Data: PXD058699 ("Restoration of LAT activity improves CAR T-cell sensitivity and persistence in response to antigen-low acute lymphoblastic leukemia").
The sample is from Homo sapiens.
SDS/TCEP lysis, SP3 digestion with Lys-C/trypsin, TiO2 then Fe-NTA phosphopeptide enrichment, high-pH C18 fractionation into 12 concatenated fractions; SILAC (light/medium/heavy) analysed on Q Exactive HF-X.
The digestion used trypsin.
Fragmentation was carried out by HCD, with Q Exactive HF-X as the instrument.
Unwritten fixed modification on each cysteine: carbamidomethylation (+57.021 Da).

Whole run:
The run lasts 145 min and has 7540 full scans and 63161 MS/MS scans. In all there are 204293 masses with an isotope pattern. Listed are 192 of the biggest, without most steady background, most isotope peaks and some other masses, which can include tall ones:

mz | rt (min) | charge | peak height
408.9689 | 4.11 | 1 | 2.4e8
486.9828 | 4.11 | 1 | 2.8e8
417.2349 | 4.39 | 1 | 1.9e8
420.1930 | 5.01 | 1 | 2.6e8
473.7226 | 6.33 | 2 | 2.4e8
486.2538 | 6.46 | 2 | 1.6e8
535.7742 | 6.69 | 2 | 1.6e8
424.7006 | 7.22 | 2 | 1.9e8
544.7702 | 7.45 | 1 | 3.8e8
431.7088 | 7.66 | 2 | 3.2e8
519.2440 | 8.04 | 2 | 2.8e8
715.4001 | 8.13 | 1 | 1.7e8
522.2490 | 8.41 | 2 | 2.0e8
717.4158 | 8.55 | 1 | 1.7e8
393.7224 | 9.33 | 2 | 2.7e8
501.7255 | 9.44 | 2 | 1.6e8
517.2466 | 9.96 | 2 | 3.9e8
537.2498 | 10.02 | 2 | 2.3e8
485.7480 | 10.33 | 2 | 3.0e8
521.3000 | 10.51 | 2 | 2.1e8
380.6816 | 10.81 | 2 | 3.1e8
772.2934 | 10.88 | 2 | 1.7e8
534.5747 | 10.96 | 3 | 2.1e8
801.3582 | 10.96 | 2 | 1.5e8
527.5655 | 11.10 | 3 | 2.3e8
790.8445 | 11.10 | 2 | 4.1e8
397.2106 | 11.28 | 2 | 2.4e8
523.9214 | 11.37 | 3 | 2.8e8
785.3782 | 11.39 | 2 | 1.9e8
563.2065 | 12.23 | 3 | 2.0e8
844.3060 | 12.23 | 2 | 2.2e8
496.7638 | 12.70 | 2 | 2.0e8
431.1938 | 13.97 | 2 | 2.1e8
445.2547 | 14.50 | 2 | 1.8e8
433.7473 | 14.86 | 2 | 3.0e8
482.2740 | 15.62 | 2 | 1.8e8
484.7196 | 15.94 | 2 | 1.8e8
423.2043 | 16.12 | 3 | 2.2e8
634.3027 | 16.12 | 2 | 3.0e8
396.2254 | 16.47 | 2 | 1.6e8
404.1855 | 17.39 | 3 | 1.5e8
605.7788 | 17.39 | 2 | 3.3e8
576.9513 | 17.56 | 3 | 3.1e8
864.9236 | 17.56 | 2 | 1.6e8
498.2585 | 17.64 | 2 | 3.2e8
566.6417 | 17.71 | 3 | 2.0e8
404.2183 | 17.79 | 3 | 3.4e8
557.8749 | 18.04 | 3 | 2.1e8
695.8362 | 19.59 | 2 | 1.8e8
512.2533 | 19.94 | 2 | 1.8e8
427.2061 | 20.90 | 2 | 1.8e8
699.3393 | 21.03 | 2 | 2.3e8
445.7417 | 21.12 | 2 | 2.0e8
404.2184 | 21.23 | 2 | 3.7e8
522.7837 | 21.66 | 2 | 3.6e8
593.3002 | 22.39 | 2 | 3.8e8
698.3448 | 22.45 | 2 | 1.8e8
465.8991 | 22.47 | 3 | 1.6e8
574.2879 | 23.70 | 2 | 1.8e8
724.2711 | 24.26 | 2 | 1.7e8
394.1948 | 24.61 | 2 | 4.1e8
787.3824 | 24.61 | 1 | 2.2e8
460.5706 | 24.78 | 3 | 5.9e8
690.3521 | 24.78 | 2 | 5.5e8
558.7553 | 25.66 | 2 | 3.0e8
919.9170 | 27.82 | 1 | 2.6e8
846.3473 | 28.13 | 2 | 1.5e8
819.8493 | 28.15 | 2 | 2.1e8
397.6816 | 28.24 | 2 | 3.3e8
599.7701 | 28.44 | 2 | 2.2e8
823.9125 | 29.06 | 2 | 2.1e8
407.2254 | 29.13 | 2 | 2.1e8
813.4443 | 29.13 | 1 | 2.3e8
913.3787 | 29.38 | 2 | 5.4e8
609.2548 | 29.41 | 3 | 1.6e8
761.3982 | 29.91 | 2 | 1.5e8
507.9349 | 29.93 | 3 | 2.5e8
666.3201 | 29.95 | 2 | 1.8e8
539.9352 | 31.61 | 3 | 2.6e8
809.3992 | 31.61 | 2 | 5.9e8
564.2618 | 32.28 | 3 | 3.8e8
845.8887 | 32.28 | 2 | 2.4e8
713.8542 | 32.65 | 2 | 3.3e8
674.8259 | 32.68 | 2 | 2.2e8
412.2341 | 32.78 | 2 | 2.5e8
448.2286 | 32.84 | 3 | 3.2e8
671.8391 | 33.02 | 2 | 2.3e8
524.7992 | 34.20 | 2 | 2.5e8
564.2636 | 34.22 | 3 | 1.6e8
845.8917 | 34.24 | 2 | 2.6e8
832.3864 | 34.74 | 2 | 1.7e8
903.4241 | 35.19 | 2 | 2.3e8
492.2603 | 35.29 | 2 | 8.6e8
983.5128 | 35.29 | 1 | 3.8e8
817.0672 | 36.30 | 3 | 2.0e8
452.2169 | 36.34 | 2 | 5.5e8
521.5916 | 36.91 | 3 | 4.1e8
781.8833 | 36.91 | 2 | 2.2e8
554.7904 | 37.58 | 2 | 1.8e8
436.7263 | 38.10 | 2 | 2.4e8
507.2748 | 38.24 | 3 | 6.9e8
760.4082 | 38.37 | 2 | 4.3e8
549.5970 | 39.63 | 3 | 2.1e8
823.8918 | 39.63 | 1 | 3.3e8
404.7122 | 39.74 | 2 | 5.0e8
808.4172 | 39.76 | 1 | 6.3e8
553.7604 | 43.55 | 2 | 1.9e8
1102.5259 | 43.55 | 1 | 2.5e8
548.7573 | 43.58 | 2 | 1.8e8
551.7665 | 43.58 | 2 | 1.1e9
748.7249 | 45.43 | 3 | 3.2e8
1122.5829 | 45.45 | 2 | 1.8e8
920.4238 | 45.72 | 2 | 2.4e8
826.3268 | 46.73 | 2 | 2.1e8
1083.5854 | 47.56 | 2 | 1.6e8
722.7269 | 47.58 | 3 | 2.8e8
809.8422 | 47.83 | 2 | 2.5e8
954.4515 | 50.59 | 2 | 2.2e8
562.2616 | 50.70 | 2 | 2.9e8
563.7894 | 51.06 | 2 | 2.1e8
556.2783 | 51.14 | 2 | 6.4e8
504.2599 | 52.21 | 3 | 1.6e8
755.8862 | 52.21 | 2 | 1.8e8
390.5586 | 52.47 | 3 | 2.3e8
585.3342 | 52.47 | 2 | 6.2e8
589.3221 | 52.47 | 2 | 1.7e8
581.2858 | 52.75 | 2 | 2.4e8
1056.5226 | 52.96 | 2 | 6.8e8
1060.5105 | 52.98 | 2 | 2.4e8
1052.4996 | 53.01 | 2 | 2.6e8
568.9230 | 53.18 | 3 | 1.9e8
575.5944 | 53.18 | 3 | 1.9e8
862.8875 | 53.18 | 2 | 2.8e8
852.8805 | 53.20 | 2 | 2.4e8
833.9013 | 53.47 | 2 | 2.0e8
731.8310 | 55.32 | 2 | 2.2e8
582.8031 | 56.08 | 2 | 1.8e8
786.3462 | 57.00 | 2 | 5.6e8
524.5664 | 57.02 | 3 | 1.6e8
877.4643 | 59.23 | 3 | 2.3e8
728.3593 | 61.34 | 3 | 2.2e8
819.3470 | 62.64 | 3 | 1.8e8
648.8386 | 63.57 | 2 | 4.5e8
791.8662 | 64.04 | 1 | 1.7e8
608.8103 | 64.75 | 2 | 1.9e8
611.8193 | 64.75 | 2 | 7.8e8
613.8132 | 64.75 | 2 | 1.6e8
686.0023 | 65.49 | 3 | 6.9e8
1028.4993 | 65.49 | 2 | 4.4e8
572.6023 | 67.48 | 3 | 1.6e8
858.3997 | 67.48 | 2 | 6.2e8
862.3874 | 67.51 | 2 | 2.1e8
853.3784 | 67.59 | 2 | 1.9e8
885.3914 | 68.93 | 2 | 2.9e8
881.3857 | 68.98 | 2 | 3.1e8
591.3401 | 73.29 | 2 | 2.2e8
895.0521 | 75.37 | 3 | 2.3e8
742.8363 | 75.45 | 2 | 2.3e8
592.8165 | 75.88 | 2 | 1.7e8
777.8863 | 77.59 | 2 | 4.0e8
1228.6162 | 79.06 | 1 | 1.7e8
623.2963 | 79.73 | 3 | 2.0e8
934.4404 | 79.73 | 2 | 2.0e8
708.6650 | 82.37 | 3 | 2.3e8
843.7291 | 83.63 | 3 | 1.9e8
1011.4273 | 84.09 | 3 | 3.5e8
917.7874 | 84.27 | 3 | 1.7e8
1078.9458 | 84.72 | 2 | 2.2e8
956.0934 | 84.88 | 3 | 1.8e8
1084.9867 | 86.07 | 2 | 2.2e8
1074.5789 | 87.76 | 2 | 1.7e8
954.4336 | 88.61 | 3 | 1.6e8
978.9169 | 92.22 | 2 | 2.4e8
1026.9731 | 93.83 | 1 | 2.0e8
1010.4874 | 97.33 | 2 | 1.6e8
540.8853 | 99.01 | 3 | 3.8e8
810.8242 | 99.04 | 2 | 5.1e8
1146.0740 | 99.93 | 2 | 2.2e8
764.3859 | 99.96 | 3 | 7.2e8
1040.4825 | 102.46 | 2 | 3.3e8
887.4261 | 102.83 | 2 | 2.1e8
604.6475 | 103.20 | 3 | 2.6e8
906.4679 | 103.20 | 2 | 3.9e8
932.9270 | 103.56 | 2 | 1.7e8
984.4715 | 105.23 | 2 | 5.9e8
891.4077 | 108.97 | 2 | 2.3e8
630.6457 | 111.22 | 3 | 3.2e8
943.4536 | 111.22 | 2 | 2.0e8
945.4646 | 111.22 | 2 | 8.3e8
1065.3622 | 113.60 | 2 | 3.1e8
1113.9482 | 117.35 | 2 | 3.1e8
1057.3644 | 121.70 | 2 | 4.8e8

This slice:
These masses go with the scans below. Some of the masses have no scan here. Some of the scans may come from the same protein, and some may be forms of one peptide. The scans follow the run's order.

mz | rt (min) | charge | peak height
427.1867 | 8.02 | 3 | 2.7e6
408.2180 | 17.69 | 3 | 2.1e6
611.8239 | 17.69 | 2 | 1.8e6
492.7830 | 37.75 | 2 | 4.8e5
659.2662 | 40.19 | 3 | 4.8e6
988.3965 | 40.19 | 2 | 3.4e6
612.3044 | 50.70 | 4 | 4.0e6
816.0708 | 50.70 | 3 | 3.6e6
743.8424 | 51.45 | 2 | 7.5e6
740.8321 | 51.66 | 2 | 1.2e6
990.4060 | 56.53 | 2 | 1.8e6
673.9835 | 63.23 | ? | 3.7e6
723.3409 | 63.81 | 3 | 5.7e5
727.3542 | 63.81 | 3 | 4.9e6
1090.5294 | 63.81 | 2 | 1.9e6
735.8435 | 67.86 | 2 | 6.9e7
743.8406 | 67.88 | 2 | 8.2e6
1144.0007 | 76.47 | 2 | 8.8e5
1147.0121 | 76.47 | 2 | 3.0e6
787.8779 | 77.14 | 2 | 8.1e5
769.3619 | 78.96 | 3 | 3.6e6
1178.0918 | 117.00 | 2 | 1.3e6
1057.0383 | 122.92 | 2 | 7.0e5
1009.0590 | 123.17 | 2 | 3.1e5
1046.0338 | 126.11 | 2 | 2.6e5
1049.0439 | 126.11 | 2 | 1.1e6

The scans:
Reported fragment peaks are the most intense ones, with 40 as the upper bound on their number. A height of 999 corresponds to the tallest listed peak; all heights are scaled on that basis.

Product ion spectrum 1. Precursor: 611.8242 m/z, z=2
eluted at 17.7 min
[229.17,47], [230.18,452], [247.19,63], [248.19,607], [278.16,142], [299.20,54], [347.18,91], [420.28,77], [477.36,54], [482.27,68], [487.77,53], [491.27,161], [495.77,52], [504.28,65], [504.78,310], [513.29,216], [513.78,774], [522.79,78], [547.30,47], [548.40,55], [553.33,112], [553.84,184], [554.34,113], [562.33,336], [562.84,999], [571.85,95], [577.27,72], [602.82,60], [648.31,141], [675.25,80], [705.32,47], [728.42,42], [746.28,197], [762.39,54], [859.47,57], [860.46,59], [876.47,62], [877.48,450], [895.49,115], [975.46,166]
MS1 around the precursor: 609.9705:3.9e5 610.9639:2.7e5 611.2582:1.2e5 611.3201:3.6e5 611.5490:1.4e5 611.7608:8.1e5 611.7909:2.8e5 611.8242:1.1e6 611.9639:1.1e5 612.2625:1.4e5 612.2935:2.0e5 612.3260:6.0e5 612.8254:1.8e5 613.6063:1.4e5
Call: R[Label:13C(6)]DS[Phospho]TEAPK[Label:2H(4)]PK[Label:2H(4)]
Match probability: 80%
Other contenders: R[Label:13C(6)]DST[Phospho]EAPK[Label:2H(4)]PK[Label:2H(4)] (prob. 20%)
Positional isomers that this scan does not fully resolve.
Annotation (top candidate): 230.18: y2-H2O; 248.19: y2; 278.16: b2; 347.18: b3-H3PO4; 477.36: y4; 487.77: b9-H3PO4^2; 548.40: y5; 577.27: b5-H3PO4; 602.82: prec-H2O^2; 648.31: b6-H3PO4; 675.25: b5; 746.28: b6; 877.48: b8-H3PO4; 975.46: b8

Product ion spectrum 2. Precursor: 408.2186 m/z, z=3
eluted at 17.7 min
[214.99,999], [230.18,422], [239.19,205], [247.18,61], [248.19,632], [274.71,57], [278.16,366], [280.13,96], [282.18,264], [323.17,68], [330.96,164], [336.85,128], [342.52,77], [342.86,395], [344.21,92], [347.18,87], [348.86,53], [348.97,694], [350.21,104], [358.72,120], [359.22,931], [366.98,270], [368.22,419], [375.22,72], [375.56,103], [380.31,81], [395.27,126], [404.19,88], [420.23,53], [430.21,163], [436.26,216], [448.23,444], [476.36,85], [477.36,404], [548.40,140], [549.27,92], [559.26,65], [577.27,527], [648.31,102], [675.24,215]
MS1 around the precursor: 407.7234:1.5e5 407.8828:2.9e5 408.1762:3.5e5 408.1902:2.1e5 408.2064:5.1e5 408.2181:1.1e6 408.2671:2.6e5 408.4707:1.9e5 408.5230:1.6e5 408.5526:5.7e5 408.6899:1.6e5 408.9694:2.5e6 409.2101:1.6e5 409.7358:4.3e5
Call: R[Label:13C(6)]DS[Phospho]TEAPK[Label:2H(4)]PK[Label:2H(4)]
Match probability: 80%
Other contenders: R[Label:13C(6)]DST[Phospho]EAPK[Label:2H(4)]PK[Label:2H(4)] (prob. 15%)
Positional isomers that this scan does not fully resolve.
Annotation (top candidate): 230.18: y2-H2O; 239.19: y4^2; 248.19: y2; 274.71: y5^2; 278.16: b2; 347.18: b3-H3PO4; 380.31: y3; 448.23: b4-H3PO4; 477.36: y4; 548.40: y5; 577.27: b5-H3PO4; 648.31: b6-H3PO4; 675.24: b5

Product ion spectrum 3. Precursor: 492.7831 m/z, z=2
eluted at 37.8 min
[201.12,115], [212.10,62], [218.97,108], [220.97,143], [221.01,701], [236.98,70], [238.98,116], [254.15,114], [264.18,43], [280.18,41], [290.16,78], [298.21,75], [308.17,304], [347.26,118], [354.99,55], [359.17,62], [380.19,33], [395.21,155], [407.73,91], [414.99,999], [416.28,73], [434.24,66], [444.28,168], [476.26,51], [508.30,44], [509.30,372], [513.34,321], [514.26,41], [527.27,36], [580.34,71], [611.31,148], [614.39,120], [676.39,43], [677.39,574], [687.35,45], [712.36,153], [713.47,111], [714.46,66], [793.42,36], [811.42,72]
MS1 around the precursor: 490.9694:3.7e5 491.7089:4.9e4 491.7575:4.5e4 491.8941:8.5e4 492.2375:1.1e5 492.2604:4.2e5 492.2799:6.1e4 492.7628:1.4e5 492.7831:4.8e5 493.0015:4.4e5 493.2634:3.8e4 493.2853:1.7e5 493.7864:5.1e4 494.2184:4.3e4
Call: IGHPAPNFK[Label:2H(4)]
Match probability: 99%
Annotation: 280.18: a3; 290.16: b3-H2O; 298.21: y2; 308.17: b3; 359.17: int(PNF); 380.19: int(PAPN); 407.73: y7^2; 476.26: b5; 509.30: y4; 527.27: int(PAPNF); 580.34: y5; 677.39: y6

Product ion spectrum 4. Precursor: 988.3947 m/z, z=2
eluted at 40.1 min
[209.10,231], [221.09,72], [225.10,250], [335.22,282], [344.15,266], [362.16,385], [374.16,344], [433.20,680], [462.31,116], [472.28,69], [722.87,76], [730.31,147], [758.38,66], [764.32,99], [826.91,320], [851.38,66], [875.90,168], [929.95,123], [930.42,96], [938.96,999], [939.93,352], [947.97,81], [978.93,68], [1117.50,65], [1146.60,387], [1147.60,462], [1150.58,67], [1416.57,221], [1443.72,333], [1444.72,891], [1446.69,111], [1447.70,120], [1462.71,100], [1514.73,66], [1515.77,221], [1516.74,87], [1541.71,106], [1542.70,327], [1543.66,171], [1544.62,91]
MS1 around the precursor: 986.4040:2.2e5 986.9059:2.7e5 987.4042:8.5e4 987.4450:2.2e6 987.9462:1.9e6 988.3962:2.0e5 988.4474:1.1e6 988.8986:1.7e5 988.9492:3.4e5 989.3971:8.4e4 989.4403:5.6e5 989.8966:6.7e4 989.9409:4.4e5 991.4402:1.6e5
Call: YGLQDS[Phospho]DEEEEEHPSK[Label:2H(4)]
Match probability: 90%
Annotation: 221.09: b2; 335.22: y3; 472.28: y4; 1117.50: y9; 1416.57: y12-H3PO4; 1544.62: y13-H3PO4

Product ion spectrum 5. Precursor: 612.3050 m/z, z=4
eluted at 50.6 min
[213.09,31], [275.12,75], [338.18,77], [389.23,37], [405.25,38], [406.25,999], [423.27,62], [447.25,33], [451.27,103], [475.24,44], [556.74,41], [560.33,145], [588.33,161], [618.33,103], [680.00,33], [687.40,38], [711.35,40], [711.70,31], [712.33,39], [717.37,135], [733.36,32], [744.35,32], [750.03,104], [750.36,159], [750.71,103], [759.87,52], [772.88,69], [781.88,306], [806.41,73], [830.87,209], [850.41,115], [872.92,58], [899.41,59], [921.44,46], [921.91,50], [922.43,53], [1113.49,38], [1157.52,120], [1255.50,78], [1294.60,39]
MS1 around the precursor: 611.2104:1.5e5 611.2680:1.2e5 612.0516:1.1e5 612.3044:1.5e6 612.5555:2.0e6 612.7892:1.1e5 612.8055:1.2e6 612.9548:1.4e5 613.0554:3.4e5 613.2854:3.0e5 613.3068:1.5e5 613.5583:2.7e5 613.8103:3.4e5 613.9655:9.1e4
Call: VVLSLHHPPDR[Label:13C(6)]TS[Phospho]DSTPDPQR[Label:13C(6)]
Match probability: 60%
Other contenders: VVLSLHHPPDR[Label:13C(6)]T[Phospho]SDSTPDPQR[Label:13C(6)] (prob. 25%)
Positional isomers that this scan does not fully resolve.
Annotation (top candidate): 213.09: int(PD); 275.12: int(HH); 338.18: int(SLH); 389.23: y3-NH3; 406.25: y3; 451.27: int(LSLH); 475.24: int(SLHH); 618.33: y5; 712.33: y18^3; 733.36: y13-H3PO4^2; 750.03: y19^3; 750.36: y19^3 iso1; 781.88: y14-H3PO4^2; 806.41: y7; 830.87: y14^2; 850.41: y15-H3PO4^2; 899.41: y15^2; 921.44: y8; 922.43: y8 iso1

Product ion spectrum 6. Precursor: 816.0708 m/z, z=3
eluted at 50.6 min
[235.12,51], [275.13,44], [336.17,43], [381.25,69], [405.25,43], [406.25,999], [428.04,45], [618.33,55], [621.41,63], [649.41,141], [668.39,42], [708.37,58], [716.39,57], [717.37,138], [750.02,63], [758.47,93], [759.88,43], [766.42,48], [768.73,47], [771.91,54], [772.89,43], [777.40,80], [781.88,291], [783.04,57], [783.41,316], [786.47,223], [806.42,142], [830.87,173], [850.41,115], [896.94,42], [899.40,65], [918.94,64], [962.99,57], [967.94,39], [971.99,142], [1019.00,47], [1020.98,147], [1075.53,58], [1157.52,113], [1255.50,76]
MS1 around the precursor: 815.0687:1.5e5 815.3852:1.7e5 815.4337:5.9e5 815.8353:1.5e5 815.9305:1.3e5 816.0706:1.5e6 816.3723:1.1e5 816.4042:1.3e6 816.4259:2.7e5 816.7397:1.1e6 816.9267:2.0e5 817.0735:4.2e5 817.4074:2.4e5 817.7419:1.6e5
Call: VVLSLHHPPDR[Label:13C(6)]TS[Phospho]DSTPDPQR[Label:13C(6)]
Match probability: 55%
Other contenders: VVLSLHHPPDR[Label:13C(6)]T[Phospho]SDSTPDPQR[Label:13C(6)] (prob. 35%)
Positional isomers that this scan does not fully resolve.
Annotation (top candidate): 235.12: int(HP); 275.13: int(HH); 381.25: b4-H2O; 406.25: y3; 618.33: y5; 621.41: a6; 649.41: b6; 750.02: y19^3; 758.47: a7; 771.91: b14-H3PO4^2; 781.88: y14-H3PO4^2; 783.04: y20^3; 783.41: prec-H3PO4^3; 786.47: b7; 806.42: y7; 830.87: y14^2; 850.41: y15-H3PO4^2; 899.40: y15^2; 918.94: y16-H3PO4^2; 967.94: y16^2; 971.99: b18-H3PO4^2; 1019.00: y18-H3PO4^2; 1020.98: b18^2

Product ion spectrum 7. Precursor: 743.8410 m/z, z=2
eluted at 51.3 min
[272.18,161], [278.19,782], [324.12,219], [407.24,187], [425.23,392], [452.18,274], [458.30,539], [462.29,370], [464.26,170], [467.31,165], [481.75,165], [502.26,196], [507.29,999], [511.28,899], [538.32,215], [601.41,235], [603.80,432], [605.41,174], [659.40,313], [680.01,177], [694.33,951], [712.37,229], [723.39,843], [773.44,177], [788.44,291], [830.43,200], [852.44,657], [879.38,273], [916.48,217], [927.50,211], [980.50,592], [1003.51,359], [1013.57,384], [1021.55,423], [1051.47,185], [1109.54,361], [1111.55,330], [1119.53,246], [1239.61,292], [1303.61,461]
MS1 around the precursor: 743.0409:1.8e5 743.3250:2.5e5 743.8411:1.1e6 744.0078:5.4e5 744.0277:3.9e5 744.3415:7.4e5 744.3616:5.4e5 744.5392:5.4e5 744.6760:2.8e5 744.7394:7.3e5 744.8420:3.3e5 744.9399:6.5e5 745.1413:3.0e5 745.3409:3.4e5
Call: LS[Phospho]PEQEGQLM[Oxidation]PR[Label:13C(6)]
Match probability: 99%
Annotation: 278.19: y2; 425.23: y3; 481.75: y8-H2O^2; 538.32: y4; 603.80: y10^2; 659.40: y6-CH4SO; 723.39: y6; 788.44: y7-CH4SO; 852.44: y7; 980.50: y8; 1109.54: y9

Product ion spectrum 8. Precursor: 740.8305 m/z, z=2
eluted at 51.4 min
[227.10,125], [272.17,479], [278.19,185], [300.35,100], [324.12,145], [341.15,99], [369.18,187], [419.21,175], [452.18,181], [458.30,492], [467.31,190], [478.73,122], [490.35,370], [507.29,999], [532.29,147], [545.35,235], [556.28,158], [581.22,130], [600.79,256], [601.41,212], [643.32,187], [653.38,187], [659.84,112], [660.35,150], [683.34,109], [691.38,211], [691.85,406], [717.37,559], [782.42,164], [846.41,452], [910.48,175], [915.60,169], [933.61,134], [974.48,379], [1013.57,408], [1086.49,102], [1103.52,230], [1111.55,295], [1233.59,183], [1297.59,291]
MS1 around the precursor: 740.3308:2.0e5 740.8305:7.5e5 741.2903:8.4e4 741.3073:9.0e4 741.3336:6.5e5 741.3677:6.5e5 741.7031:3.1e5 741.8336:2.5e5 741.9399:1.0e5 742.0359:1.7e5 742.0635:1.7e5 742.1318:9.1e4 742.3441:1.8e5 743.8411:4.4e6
Relative to scan 7, this peptide measures about 6.02 Da lighter. Shifted by that mass: that scan's y2 to 272.17, y3 to 419.21, y4 to 532.29, y6 to 717.37, y7 to 846.41.
Call: LS[Phospho]PEQEGQLM[Oxidation]PR
Match probability: 99%
Annotation: 272.17: y2; 419.21: y3; 478.73: y8-H2O^2; 532.29: y4; 600.79: y10^2; 643.32: y5-NH3; 653.38: y6-CH4SO; 660.35: y5; 691.85: prec-H3PO4^2; 717.37: y6; 782.42: y7-CH4SO; 846.41: y7; 910.48: y8-CH4SO; 974.48: y8; 1086.49: y9-NH3; 1103.52: y9

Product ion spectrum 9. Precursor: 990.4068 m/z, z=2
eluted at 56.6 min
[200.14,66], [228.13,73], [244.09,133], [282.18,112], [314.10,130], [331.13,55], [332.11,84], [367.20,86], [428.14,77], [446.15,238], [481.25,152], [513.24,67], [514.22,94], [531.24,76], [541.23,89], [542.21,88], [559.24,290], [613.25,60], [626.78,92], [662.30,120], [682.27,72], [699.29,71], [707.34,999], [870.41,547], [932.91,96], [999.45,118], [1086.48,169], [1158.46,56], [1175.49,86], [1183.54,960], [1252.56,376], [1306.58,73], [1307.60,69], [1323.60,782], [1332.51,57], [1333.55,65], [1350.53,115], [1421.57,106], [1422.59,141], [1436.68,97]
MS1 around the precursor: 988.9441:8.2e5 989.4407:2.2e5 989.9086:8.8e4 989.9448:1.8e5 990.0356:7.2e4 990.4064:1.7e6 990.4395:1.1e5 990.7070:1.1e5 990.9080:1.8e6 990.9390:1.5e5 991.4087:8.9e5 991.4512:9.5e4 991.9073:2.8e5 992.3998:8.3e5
Call: DSENLAS[Phospho]PSEYPENGER[Label:13C(6)]
Match probability: 99%
Annotation: 200.14: int(NL-CO); 228.13: int(NL); 244.09: int(EN); 314.10: b3-H2O; 331.13: int(SEN); 332.11: b3; 367.20: y3; 428.14: b4-H2O; 446.15: b4; 481.25: y4; 531.24: a5; 541.23: b5-H2O; 542.21: b5-NH3; 559.24: b5; 613.25: b6-NH3; 626.78: y11-H3PO4^2; 662.30: y12-H3PO4^2; 699.29: b7-H3PO4; 707.34: y6; 870.41: y7; 999.45: y8; 1086.48: y9; 1175.49: b11-H3PO4; 1183.54: y10; 1252.56: y11-H3PO4; 1323.60: y12-H3PO4; 1332.51: y11-H2O; 1350.53: y11; 1421.57: y12; 1436.68: y13-H3PO4

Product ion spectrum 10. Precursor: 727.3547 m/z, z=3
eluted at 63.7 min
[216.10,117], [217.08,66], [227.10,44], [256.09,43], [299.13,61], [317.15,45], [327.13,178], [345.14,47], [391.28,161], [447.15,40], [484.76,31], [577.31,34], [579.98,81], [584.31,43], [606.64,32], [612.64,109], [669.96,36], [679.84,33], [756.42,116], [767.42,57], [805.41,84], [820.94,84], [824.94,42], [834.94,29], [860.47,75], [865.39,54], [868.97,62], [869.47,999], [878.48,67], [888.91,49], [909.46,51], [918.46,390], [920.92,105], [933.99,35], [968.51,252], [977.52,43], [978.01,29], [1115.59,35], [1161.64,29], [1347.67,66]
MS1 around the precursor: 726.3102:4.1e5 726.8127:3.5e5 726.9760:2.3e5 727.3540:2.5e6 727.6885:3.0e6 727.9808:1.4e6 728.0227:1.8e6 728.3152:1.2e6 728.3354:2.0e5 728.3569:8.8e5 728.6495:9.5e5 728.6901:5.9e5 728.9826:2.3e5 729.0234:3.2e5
Call: AGSEPETSR[Label:13C(6)]PSPLGSYS[Phospho]PIR[Label:13C(6)]
Match probability: 80%
Other contenders: AGSEPETSR[Label:13C(6)]PSPLGS[Phospho]YSPIR[Label:13C(6)] (prob. 10%)
Positional isomers that this scan does not fully resolve.
Annotation (top candidate): 216.10: b3; 217.08: int(SE); 227.10: int(EP); 317.15: a4; 327.13: b4-H2O; 345.14: b4; 391.28: y3; 756.42: y14-H3PO4^2; 767.42: y7-H3PO4; 805.41: y14^2; 820.94: y15-H3PO4^2; 865.39: y7; 869.47: y16-H3PO4^2; 909.46: y16-H2O^2; 918.46: y16^2; 933.99: y17-H3PO4^2; 1161.64: y11-H3PO4

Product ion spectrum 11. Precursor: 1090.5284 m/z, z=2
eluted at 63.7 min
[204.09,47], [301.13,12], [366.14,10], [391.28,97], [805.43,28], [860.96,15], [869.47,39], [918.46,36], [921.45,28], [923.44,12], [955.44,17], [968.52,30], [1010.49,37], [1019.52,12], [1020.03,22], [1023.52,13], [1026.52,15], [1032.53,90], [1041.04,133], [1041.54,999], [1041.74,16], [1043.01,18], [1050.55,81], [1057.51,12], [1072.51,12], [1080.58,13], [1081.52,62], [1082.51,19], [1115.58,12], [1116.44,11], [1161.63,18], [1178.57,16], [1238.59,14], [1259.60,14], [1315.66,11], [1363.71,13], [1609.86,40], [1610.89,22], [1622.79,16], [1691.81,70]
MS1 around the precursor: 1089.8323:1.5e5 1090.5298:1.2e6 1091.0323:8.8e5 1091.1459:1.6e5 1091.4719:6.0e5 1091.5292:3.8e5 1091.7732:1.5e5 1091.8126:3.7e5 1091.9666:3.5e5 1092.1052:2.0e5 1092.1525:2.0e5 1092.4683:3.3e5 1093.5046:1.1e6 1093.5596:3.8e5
Call: AGSEPETSR[Label:13C(6)]PSPLGSYS[Phospho]PIR[Label:13C(6)]
Match probability: 85%
Annotation: 391.28: y3; 869.47: y16-H3PO4^2; 918.46: y16^2; 921.45: b9; 1041.54: prec-H3PO4^2; 1057.51: y9-H2O; 1081.52: prec-H2O^2; 1161.63: y11-H3PO4; 1259.60: y11; 1315.66: b13; 1622.79: b16; 1691.81: b17-H3PO4

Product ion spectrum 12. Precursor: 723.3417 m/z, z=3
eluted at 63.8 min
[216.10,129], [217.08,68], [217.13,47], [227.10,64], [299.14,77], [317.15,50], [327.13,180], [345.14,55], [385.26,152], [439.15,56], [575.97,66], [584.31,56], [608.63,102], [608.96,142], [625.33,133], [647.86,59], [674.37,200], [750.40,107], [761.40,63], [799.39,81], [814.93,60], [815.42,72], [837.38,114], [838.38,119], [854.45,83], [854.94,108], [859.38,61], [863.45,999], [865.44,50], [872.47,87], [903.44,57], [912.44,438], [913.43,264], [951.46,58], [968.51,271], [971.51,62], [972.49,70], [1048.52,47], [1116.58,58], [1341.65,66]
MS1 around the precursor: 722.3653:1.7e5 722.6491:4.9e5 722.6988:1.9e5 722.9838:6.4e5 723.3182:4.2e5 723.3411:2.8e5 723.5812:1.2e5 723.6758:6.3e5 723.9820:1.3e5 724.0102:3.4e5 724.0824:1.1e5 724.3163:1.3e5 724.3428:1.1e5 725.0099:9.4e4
Call: AGSEPETSRPSPLGSYS[Phospho]PIR
Match probability: 80%
Other contenders: AGSEPETSRPSPLGS[Phospho]YSPIR (prob. 10%)
Positional isomers that this scan does not fully resolve.
Annotation (top candidate): 216.10: b3; 217.08: int(SE); 227.10: int(EP); 317.15: a4; 327.13: b4-H2O; 345.14: b4; 385.26: y3; 750.40: y14-H3PO4^2; 761.40: y7-H3PO4; 799.39: y14^2; 814.93: y15-H3PO4^2; 815.42: y15-H3PO4^2 iso1; 859.38: y7; 863.45: y16-H3PO4^2; 903.44: y16-H2O^2; 912.44: y16^2

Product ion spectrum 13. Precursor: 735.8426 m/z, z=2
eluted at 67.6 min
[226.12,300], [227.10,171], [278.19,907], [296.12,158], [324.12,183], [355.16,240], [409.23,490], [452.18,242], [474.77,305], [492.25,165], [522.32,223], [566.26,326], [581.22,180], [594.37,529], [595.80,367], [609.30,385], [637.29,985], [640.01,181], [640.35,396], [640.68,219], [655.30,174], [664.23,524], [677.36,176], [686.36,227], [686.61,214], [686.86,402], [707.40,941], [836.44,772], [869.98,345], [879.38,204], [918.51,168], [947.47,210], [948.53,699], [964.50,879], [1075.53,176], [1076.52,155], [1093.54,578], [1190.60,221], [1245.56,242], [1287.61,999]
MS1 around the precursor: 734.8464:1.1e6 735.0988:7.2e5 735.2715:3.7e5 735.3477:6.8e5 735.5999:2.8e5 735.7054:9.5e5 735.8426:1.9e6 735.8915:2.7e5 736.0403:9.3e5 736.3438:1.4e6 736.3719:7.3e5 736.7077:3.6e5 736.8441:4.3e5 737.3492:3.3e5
Against scan 7, this peptide measures about 16.00 Da lighter. Recurring here: scan 7's y2. Shifted by that mass: that scan's y3 to 409.23, y4 to 522.32, y6 to 707.40, y7 to 836.44, y8 to 964.50.
Call: LS[Phospho]PEQEGQLMPR[Label:13C(6)]
Match probability: 99%
Annotation: 227.10: int(PE); 278.19: y2; 355.16: int(PEQ); 409.23: y3; 522.32: y4; 595.80: y10^2; 707.40: y6; 836.44: y7; 947.47: y8-NH3; 964.50: y8; 1075.53: y9-H2O; 1076.52: y9-NH3; 1093.54: y9; 1190.60: y10

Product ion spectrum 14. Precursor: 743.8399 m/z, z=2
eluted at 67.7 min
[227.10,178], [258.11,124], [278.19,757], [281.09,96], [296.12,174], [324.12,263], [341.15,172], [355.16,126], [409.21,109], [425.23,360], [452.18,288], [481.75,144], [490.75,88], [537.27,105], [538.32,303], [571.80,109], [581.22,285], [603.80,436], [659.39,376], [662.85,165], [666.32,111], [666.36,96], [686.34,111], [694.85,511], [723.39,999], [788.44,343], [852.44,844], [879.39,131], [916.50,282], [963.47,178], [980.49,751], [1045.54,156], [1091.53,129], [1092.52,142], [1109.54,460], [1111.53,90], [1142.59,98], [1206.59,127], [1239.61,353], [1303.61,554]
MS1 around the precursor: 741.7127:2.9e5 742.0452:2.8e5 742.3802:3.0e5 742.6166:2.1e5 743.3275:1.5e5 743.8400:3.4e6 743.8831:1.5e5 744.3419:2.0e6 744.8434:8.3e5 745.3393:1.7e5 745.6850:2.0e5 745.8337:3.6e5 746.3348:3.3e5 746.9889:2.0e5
The same precursor as scan 7, but 16 min later. Shared peaks include scan 7's y2, y3, y4, y6, y7, y8, y9 and y10^2.
Call: LS[Phospho]PEQEGQLM[Oxidation]PR[Label:13C(6)]
Match probability: 99%
Annotation: 227.10: int(PE); 258.11: int(EQ); 278.19: y2; 281.09: b2; 355.16: int(PEQ); 409.21: b4-H3PO4; 425.23: y3; 481.75: y8-H2O^2; 490.75: y8^2; 537.27: b5-H3PO4; 538.32: y4; 571.80: y10-CH4SO^2; 603.80: y10^2; 659.39: y6-CH4SO; 666.32: b6-H3PO4; 694.85: prec-H3PO4^2; 723.39: y6; 788.44: y7-CH4SO; 852.44: y7; 916.50: y8-CH4SO; 963.47: y8-NH3; 980.49: y8; 1045.54: y9-CH4SO; 1091.53: y9-H2O; 1092.52: y9-NH3; 1109.54: y9; 1142.59: y10-CH4SO; 1206.59: y10

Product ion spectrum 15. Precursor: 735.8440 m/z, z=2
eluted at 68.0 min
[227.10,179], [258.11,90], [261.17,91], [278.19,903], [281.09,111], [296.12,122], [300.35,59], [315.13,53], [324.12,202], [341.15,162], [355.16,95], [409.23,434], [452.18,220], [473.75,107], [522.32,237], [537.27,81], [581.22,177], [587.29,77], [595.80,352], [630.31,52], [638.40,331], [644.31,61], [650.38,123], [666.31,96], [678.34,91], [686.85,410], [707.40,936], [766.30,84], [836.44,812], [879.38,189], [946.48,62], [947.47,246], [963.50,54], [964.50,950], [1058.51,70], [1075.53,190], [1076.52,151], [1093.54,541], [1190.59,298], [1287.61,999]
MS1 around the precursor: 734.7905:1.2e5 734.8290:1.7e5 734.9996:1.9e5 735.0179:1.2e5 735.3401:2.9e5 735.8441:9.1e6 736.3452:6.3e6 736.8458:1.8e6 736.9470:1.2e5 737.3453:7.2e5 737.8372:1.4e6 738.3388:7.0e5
Same precursor as scan 13 and at about the same time. Shared peaks include scan 13's y3, y4, y6, y7, y8, y9, y10 and y10^2.
Call: LS[Phospho]PEQEGQLMPR[Label:13C(6)]
Match probability: 99%
Annotation: 227.10: int(PE); 258.11: int(EQ); 261.17: y2-NH3; 278.19: y2; 281.09: b2; 315.13: int(QEG); 355.16: int(PEQ); 409.23: y3; 473.75: y8-H2O^2; 522.32: y4; 537.27: b5-H3PO4; 587.29: y10-NH3^2; 595.80: y10^2; 630.31: y11-H3PO4^2; 650.38: y5; 666.31: b6-H3PO4; 686.85: prec-H3PO4^2; 707.40: y6; 836.44: y7; 946.48: y8-H2O; 947.47: y8-NH3; 964.50: y8; 1075.53: y9-H2O; 1076.52: y9-NH3; 1093.54: y9; 1190.59: y10

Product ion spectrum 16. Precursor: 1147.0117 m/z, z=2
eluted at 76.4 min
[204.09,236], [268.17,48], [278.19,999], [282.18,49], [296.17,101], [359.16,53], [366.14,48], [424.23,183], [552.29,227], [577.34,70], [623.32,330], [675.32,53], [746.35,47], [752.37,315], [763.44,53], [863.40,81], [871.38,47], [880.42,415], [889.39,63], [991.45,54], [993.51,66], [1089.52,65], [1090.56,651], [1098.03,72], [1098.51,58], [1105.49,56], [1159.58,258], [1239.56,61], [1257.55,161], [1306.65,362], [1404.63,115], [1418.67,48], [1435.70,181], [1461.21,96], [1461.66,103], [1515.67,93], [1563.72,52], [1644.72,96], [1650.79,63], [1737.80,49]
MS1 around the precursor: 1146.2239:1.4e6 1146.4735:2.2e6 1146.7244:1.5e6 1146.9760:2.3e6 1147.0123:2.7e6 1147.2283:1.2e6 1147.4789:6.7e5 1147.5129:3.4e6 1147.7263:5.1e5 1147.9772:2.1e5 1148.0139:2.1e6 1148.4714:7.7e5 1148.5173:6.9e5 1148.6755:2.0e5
Call: VSVGDSSQEFS[Phospho]PIQEAQQDR[Label:13C(6)]
Match probability: 99%
Annotation: 268.17: b3-H2O; 296.17: y2; 359.16: int(SVGD); 424.23: y3; 552.29: y4; 623.32: y5; 752.37: y6; 863.40: y7-NH3; 871.38: b9-H2O; 880.42: y7; 889.39: b9; 993.51: y8; 1090.56: y9; 1098.03: prec-H3PO4^2; 1105.49: b11-H3PO4; 1159.58: y10-H3PO4; 1239.56: y10-H2O; 1306.65: y11-H3PO4; 1404.63: y11; 1435.70: y12-H3PO4; 1515.67: y12-H2O; 1644.72: y13-NH3; 1650.79: y14-H3PO4

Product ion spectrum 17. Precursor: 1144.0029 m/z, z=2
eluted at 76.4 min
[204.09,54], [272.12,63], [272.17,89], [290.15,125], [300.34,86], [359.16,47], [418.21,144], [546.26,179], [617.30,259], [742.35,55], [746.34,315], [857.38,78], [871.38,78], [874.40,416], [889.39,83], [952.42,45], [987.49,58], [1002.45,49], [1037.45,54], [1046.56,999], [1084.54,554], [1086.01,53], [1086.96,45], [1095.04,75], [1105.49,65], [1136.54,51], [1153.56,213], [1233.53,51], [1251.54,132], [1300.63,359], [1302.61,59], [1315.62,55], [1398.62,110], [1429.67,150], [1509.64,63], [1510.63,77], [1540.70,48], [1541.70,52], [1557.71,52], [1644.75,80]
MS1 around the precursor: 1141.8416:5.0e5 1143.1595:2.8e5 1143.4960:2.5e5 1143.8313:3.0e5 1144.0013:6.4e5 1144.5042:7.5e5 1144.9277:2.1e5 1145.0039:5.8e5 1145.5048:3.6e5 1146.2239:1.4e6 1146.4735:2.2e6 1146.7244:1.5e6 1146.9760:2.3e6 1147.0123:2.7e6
Compared with scan 16, the neutral mass is about 6.02 Da lighter. Shared peaks include that scan's b9. Shifted by that mass: scan 16's y2 to 290.15, y3 to 418.21, y4 to 546.26, y5 to 617.30, y6 to 746.34.
Call: VSVGDSSQEFS[Phospho]PIQEAQQDR
Match probability: 99%
Annotation: 272.12: int(VGD); 290.15: y2; 359.16: int(SVGD); 418.21: y3; 546.26: y4; 617.30: y5; 746.34: y6; 857.38: y7-NH3; 871.38: b9-H2O; 874.40: y7; 889.39: b9; 952.42: y17-H3PO4^2; 987.49: y8; 1084.54: y9; 1105.49: b11-H3PO4; 1153.56: y10-H3PO4; 1233.53: y10-H2O; 1251.54: y10; 1300.63: y11-H3PO4; 1315.62: b13-H3PO4; 1398.62: y11; 1429.67: y12-H3PO4; 1509.64: y12-H2O; 1510.63: y12-NH3

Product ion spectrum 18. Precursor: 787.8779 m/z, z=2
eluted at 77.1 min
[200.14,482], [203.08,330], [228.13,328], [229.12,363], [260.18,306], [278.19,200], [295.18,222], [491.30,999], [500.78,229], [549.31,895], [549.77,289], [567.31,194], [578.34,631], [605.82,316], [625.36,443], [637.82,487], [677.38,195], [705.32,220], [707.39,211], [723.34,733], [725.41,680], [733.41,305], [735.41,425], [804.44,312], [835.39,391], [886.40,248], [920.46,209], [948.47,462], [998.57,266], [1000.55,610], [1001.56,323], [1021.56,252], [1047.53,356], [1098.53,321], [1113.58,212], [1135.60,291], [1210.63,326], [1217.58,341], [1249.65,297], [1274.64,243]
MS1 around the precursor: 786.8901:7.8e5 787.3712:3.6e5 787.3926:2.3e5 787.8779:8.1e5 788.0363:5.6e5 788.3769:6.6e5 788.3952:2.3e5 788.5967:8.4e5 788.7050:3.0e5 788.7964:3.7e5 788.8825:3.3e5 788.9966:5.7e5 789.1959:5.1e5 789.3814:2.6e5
Call: NLNNS[Phospho]NLFSPVNR[Label:13C(6)]
Match probability: 99%
Annotation: 200.14: a2; 228.13: b2; 295.18: y2; 491.30: y4; 578.34: y5; 707.39: y6-H2O; 725.41: y6; 1021.56: y9-H3PO4; 1135.60: y10-H3PO4; 1249.65: y11-H3PO4

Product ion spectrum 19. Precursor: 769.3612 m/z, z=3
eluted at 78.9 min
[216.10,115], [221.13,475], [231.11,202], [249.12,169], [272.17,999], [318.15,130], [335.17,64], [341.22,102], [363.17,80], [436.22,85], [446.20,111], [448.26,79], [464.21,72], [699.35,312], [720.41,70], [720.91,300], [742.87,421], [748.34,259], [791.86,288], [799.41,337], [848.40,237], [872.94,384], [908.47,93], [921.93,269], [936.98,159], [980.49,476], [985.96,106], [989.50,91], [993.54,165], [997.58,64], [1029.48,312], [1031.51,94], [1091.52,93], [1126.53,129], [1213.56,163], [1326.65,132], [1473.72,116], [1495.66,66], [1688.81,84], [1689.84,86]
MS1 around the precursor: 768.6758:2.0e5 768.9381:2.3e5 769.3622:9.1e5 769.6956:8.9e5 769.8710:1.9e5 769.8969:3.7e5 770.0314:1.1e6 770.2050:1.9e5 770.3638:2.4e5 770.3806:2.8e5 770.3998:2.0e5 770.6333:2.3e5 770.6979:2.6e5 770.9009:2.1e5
Call: FTSGAFLSPSVSVQECRT[Phospho]PR
Match probability: 70%
Other contenders: FTSGAFLSPSVS[Phospho]VQECRTPR (prob. 10%); FTSGAFLSPS[Phospho]VSVQECRTPR (prob. 5%)
Positional isomers that this scan does not fully resolve.
Annotation (top candidate): 216.10: int(SGA); 221.13: a2; 231.11: b2-H2O; 249.12: b2; 272.17: y2; 318.15: b3-H2O; 363.17: int(SGAF); 436.22: a5; 446.20: b5-H2O; 464.21: b5; 699.35: y12-H3PO4^2; 742.87: y13-H3PO4^2; 748.34: y12^2; 791.86: y13^2; 799.41: y14-H3PO4^2; 848.40: y14^2; 872.94: y15-H3PO4^2; 908.47: y16-H3PO4^2; 921.93: y15^2; 936.98: y17-H3PO4^2; 980.49: y18-H3PO4^2; 985.96: y17^2; 1029.48: y18^2

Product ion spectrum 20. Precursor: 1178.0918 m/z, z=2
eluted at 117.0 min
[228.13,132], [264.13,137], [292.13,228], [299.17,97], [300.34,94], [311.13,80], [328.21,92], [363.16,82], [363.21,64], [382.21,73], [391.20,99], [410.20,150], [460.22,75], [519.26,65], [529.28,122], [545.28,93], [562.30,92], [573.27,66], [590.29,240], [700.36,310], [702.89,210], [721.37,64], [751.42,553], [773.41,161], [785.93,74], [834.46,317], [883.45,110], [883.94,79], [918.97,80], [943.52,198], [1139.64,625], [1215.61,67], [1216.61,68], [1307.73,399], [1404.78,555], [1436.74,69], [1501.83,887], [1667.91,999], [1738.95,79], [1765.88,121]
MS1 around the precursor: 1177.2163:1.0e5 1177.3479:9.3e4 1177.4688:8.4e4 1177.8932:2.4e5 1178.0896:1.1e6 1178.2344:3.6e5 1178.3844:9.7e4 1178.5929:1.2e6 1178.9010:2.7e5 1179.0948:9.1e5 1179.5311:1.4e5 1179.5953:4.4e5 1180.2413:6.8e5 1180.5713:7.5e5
Call: GAVYQAPS[Phospho]PPPAPVGLGSMAVFR[Label:13C(6)]
Match probability: 99%
Annotation: 228.13: b3; 264.13: int(YQ-CO); 292.13: int(YQ); 328.21: y2; 363.21: a4; 391.20: b4; 460.22: int(YQAP); 519.26: b5; 562.30: a6; 573.27: b6-NH3; 590.29: b6; 702.89: y14^2; 751.42: y15^2; 773.41: y7; 785.93: y16-H3PO4^2; 834.46: y17-H3PO4^2; 918.97: y18^2; 943.52: y9; 1139.64: y11; 1215.61: b13-H3PO4; 1216.61: b13-H3PO4 iso1; 1307.73: y13; 1404.78: y14; 1501.83: y15; 1667.91: y17-H3PO4; 1738.95: y18-H3PO4; 1765.88: y17

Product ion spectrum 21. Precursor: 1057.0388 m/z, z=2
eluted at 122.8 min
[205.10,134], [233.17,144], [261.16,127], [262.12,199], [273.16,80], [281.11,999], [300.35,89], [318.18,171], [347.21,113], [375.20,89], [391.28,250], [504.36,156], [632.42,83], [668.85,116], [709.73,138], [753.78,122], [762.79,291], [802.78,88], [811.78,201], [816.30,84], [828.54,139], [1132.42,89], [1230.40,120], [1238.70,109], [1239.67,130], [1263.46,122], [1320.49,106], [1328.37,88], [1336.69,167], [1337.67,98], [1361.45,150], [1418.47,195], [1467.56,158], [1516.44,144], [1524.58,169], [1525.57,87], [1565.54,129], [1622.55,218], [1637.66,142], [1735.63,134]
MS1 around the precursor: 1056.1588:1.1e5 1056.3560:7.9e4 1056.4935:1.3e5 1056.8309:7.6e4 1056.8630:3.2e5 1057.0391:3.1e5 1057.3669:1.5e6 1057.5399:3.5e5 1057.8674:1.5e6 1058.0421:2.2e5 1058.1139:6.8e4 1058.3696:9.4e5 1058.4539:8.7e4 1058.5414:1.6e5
Call: LVGLNLS[Phospho]PPM[Oxidation]S[Phospho]PVQLPLR[Label:13C(6)]
Match probability: 90%
Annotation: 391.28: y3; 504.36: y4; 632.42: y5; 668.85: y11^2; 828.54: y7; 1238.70: y11-H3PO4; 1336.69: y11

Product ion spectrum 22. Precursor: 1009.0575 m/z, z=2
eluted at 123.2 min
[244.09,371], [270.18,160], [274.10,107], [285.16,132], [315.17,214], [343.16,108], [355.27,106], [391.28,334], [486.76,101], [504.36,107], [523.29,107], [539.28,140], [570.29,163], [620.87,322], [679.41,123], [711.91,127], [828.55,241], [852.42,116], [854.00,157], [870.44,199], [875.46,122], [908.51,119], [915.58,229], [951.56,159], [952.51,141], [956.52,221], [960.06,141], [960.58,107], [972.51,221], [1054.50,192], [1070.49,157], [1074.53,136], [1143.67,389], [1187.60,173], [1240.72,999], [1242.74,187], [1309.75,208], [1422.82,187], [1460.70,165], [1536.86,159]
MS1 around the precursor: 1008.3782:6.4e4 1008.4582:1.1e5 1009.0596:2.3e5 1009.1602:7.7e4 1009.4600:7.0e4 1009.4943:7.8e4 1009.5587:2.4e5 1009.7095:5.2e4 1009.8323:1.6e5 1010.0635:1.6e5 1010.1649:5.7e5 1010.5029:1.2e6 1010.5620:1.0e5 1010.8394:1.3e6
Compared with scan 21, this peptide measures about 95.96 Da lighter. The peaks in common include that scan's y3, y4 and y7. Moved by the same mass, divided by the ion's charge: that scan's y11 to 1240.72, y11^2 to 620.87.
Call: LVGLNLS[Phospho]PPMSPVQLPLR[Label:13C(6)]
Match probability: 99%
Annotation: 270.18: b3; 285.16: int(GLN); 391.28: y3; 504.36: y4; 620.87: y11^2; 679.41: b7-H3PO4; 711.91: y13-H3PO4^2; 828.55: y7; 854.00: y16-H3PO4^2; 915.58: y8; 952.51: y17^2; 960.06: prec-H3PO4^2; 1143.67: y10; 1240.72: y11; 1309.75: y12-H3PO4; 1422.82: y13-H3PO4; 1536.86: y14-H3PO4

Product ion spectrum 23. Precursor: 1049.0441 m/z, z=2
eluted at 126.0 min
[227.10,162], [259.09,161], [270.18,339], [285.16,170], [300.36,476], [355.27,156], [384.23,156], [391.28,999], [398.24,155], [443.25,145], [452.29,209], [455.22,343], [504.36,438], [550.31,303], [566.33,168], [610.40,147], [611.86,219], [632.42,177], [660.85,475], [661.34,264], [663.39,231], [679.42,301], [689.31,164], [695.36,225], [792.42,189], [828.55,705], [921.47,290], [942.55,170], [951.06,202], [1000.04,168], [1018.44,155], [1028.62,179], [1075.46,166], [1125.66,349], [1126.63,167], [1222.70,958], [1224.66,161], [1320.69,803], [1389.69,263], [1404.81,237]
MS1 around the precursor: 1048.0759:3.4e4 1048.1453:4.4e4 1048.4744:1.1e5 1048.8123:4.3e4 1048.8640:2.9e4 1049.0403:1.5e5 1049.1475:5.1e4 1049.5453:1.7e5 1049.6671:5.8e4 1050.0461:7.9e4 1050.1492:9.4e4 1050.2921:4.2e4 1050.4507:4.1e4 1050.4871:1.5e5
Relative to scan 22, this peptide measures about 79.97 Da heavier. The peaks in common include scan 22's b3, y3, y4 and y7. Moved by the same mass, divided by the ion's charge: scan 22's y11 to 1320.69, y11^2 to 660.85.
Call: LVGLNLS[Phospho]PPMS[Phospho]PVQLPLR[Label:13C(6)]
Match probability: 99%
Annotation: 270.18: b3; 285.16: int(GLN); 384.23: int(VGLN); 391.28: y3; 398.24: int(GLNL); 452.29: int(QLPL); 504.36: y4; 610.40: b6; 611.86: y11-H3PO4^2; 632.42: y5; 660.85: y11^2; 679.42: b7-H3PO4; 695.36: y12-H3PO4^2; 828.55: y7; 1000.04: prec-H3PO4^2; 1028.62: y9-H3PO4; 1125.66: y10-H3PO4; 1222.70: y11-H3PO4; 1320.69: y11; 1389.69: y12-H3PO4

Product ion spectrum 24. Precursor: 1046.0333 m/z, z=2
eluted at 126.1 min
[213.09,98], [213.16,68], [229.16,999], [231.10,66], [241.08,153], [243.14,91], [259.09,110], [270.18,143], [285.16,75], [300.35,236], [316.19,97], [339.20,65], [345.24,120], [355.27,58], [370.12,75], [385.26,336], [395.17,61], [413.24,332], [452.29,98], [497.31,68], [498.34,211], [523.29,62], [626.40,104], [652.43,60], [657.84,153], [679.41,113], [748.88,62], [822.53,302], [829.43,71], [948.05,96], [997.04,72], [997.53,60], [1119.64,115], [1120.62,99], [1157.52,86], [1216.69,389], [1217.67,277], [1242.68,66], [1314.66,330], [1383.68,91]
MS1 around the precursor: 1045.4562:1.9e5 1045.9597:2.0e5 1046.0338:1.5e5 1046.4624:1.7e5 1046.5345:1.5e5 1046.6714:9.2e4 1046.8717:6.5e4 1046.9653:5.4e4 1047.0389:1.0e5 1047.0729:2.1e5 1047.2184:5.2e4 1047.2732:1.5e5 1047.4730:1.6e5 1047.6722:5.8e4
Relative to scan 23, the neutral mass is about 6.02 Da lighter. Shared peaks include that scan's b3. Moved by the same mass: that scan's y3 to 385.26, y4 to 498.34, y5 to 626.40, y7 to 822.53, y11 to 1314.66.
Call: LVGLNLS[Phospho]PPMS[Phospho]PVQLPLR
Match probability: 99%
Annotation: 213.16: b2; 270.18: b3; 285.16: int(GLN); 339.20: int(QLP); 385.26: y3; 452.29: int(QLPL); 497.31: b5; 498.34: y4; 626.40: y5; 657.84: y11^2; 679.41: b7-H3PO4; 748.88: y13-H3PO4^2; 822.53: y7; 997.04: prec-H3PO4^2; 1119.64: y10-H3PO4; 1216.69: y11-H3PO4; 1314.66: y11; 1383.68: y12-H3PO4

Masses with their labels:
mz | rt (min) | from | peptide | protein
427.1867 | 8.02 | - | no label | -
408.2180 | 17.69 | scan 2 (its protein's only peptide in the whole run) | R[Label:13C(6)]DS[Phospho]TEAPK[Label:2H(4)]PK[Label:2H(4)] (site uncertain) | INTS1 (rests on one peptide)
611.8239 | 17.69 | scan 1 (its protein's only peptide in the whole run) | R[Label:13C(6)]DS[Phospho]TEAPK[Label:2H(4)]PK[Label:2H(4)] (site uncertain) | INTS1 (rests on one peptide)
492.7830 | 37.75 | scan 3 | IGHPAPNFK[Label:2H(4)] | PRDX1
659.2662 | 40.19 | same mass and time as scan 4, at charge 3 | YGLQDS[Phospho]DEEEEEHPSK[Label:2H(4)] | NUP98
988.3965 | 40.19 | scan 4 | YGLQDS[Phospho]DEEEEEHPSK[Label:2H(4)] | NUP98
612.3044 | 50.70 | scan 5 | VVLSLHHPPDR[Label:13C(6)]TS[Phospho]DSTPDPQR[Label:13C(6)] (site uncertain) | NUP98
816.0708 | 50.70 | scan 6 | VVLSLHHPPDR[Label:13C(6)]TS[Phospho]DSTPDPQR[Label:13C(6)] (site uncertain) | NUP98
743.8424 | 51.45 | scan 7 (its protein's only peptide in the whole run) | LS[Phospho]PEQEGQLM[Oxidation]PR[Label:13C(6)] | INTS1 (rests on one peptide)
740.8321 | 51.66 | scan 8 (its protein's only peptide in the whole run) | LS[Phospho]PEQEGQLM[Oxidation]PR | INTS1 (rests on one peptide)
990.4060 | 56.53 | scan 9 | DSENLAS[Phospho]PSEYPENGER[Label:13C(6)] | NUP98
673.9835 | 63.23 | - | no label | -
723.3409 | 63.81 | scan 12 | AGSEPETSRPSPLGSYS[Phospho]PIR (site uncertain) | RUSC2
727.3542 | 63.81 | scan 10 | AGSEPETSR[Label:13C(6)]PSPLGSYS[Phospho]PIR[Label:13C(6)] (site uncertain) | RUSC2
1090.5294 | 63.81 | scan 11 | AGSEPETSR[Label:13C(6)]PSPLGSYS[Phospho]PIR[Label:13C(6)] | RUSC2
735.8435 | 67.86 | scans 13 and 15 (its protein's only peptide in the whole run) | LS[Phospho]PEQEGQLMPR[Label:13C(6)] | INTS1 (rests on one peptide)
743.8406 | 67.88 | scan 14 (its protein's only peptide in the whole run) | LS[Phospho]PEQEGQLM[Oxidation]PR[Label:13C(6)] | INTS1 (rests on one peptide)
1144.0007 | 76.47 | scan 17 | VSVGDSSQEFS[Phospho]PIQEAQQDR | RUSC2
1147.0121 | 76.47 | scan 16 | VSVGDSSQEFS[Phospho]PIQEAQQDR[Label:13C(6)] | RUSC2
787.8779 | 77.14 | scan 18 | NLNNS[Phospho]NLFSPVNR[Label:13C(6)] | NUP98
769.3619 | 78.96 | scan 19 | FTSGAFLSPSVSVQECRT[Phospho]PR (site uncertain) | NUP98
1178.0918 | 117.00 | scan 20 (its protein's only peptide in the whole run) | GAVYQAPS[Phospho]PPPAPVGLGSMAVFR[Label:13C(6)] | COASY (rests on one peptide)
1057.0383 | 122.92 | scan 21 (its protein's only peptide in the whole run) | LVGLNLS[Phospho]PPM[Oxidation]S[Phospho]PVQLPLR[Label:13C(6)] | SPICE1 (rests on one peptide)
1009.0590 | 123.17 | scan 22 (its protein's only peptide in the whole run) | LVGLNLS[Phospho]PPMSPVQLPLR[Label:13C(6)] | SPICE1 (rests on one peptide)
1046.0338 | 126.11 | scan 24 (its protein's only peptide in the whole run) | LVGLNLS[Phospho]PPMS[Phospho]PVQLPLR | SPICE1 (rests on one peptide)
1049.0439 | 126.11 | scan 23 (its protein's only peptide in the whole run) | LVGLNLS[Phospho]PPMS[Phospho]PVQLPLR[Label:13C(6)] | SPICE1 (rests on one peptide)

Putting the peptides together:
- Scans 1, 2, 7, 8, 13, 14 and 15: 2 peptides of Integrator complex subunit 1 (INTS1, Q8N201). These scans cover residues 306-317 and 1316-1325 of its 2190 residues.
- Scans 4, 5, 6, 9, 18 and 19: 5 peptides of Nuclear pore complex protein Nup98-Nup96 (NUP98, P52948). These scans cover residues 604-633, 883-898, 1053-1072 and 1757-1777 of its 1817 residues.
- Scans 10, 11, 12, 16 and 17: 2 peptides of AP-4 complex accessory subunit RUSC2 (RUSC2, Q8N2Y8). These scans cover residues 564-583 and 765-784 of its 1516 residues.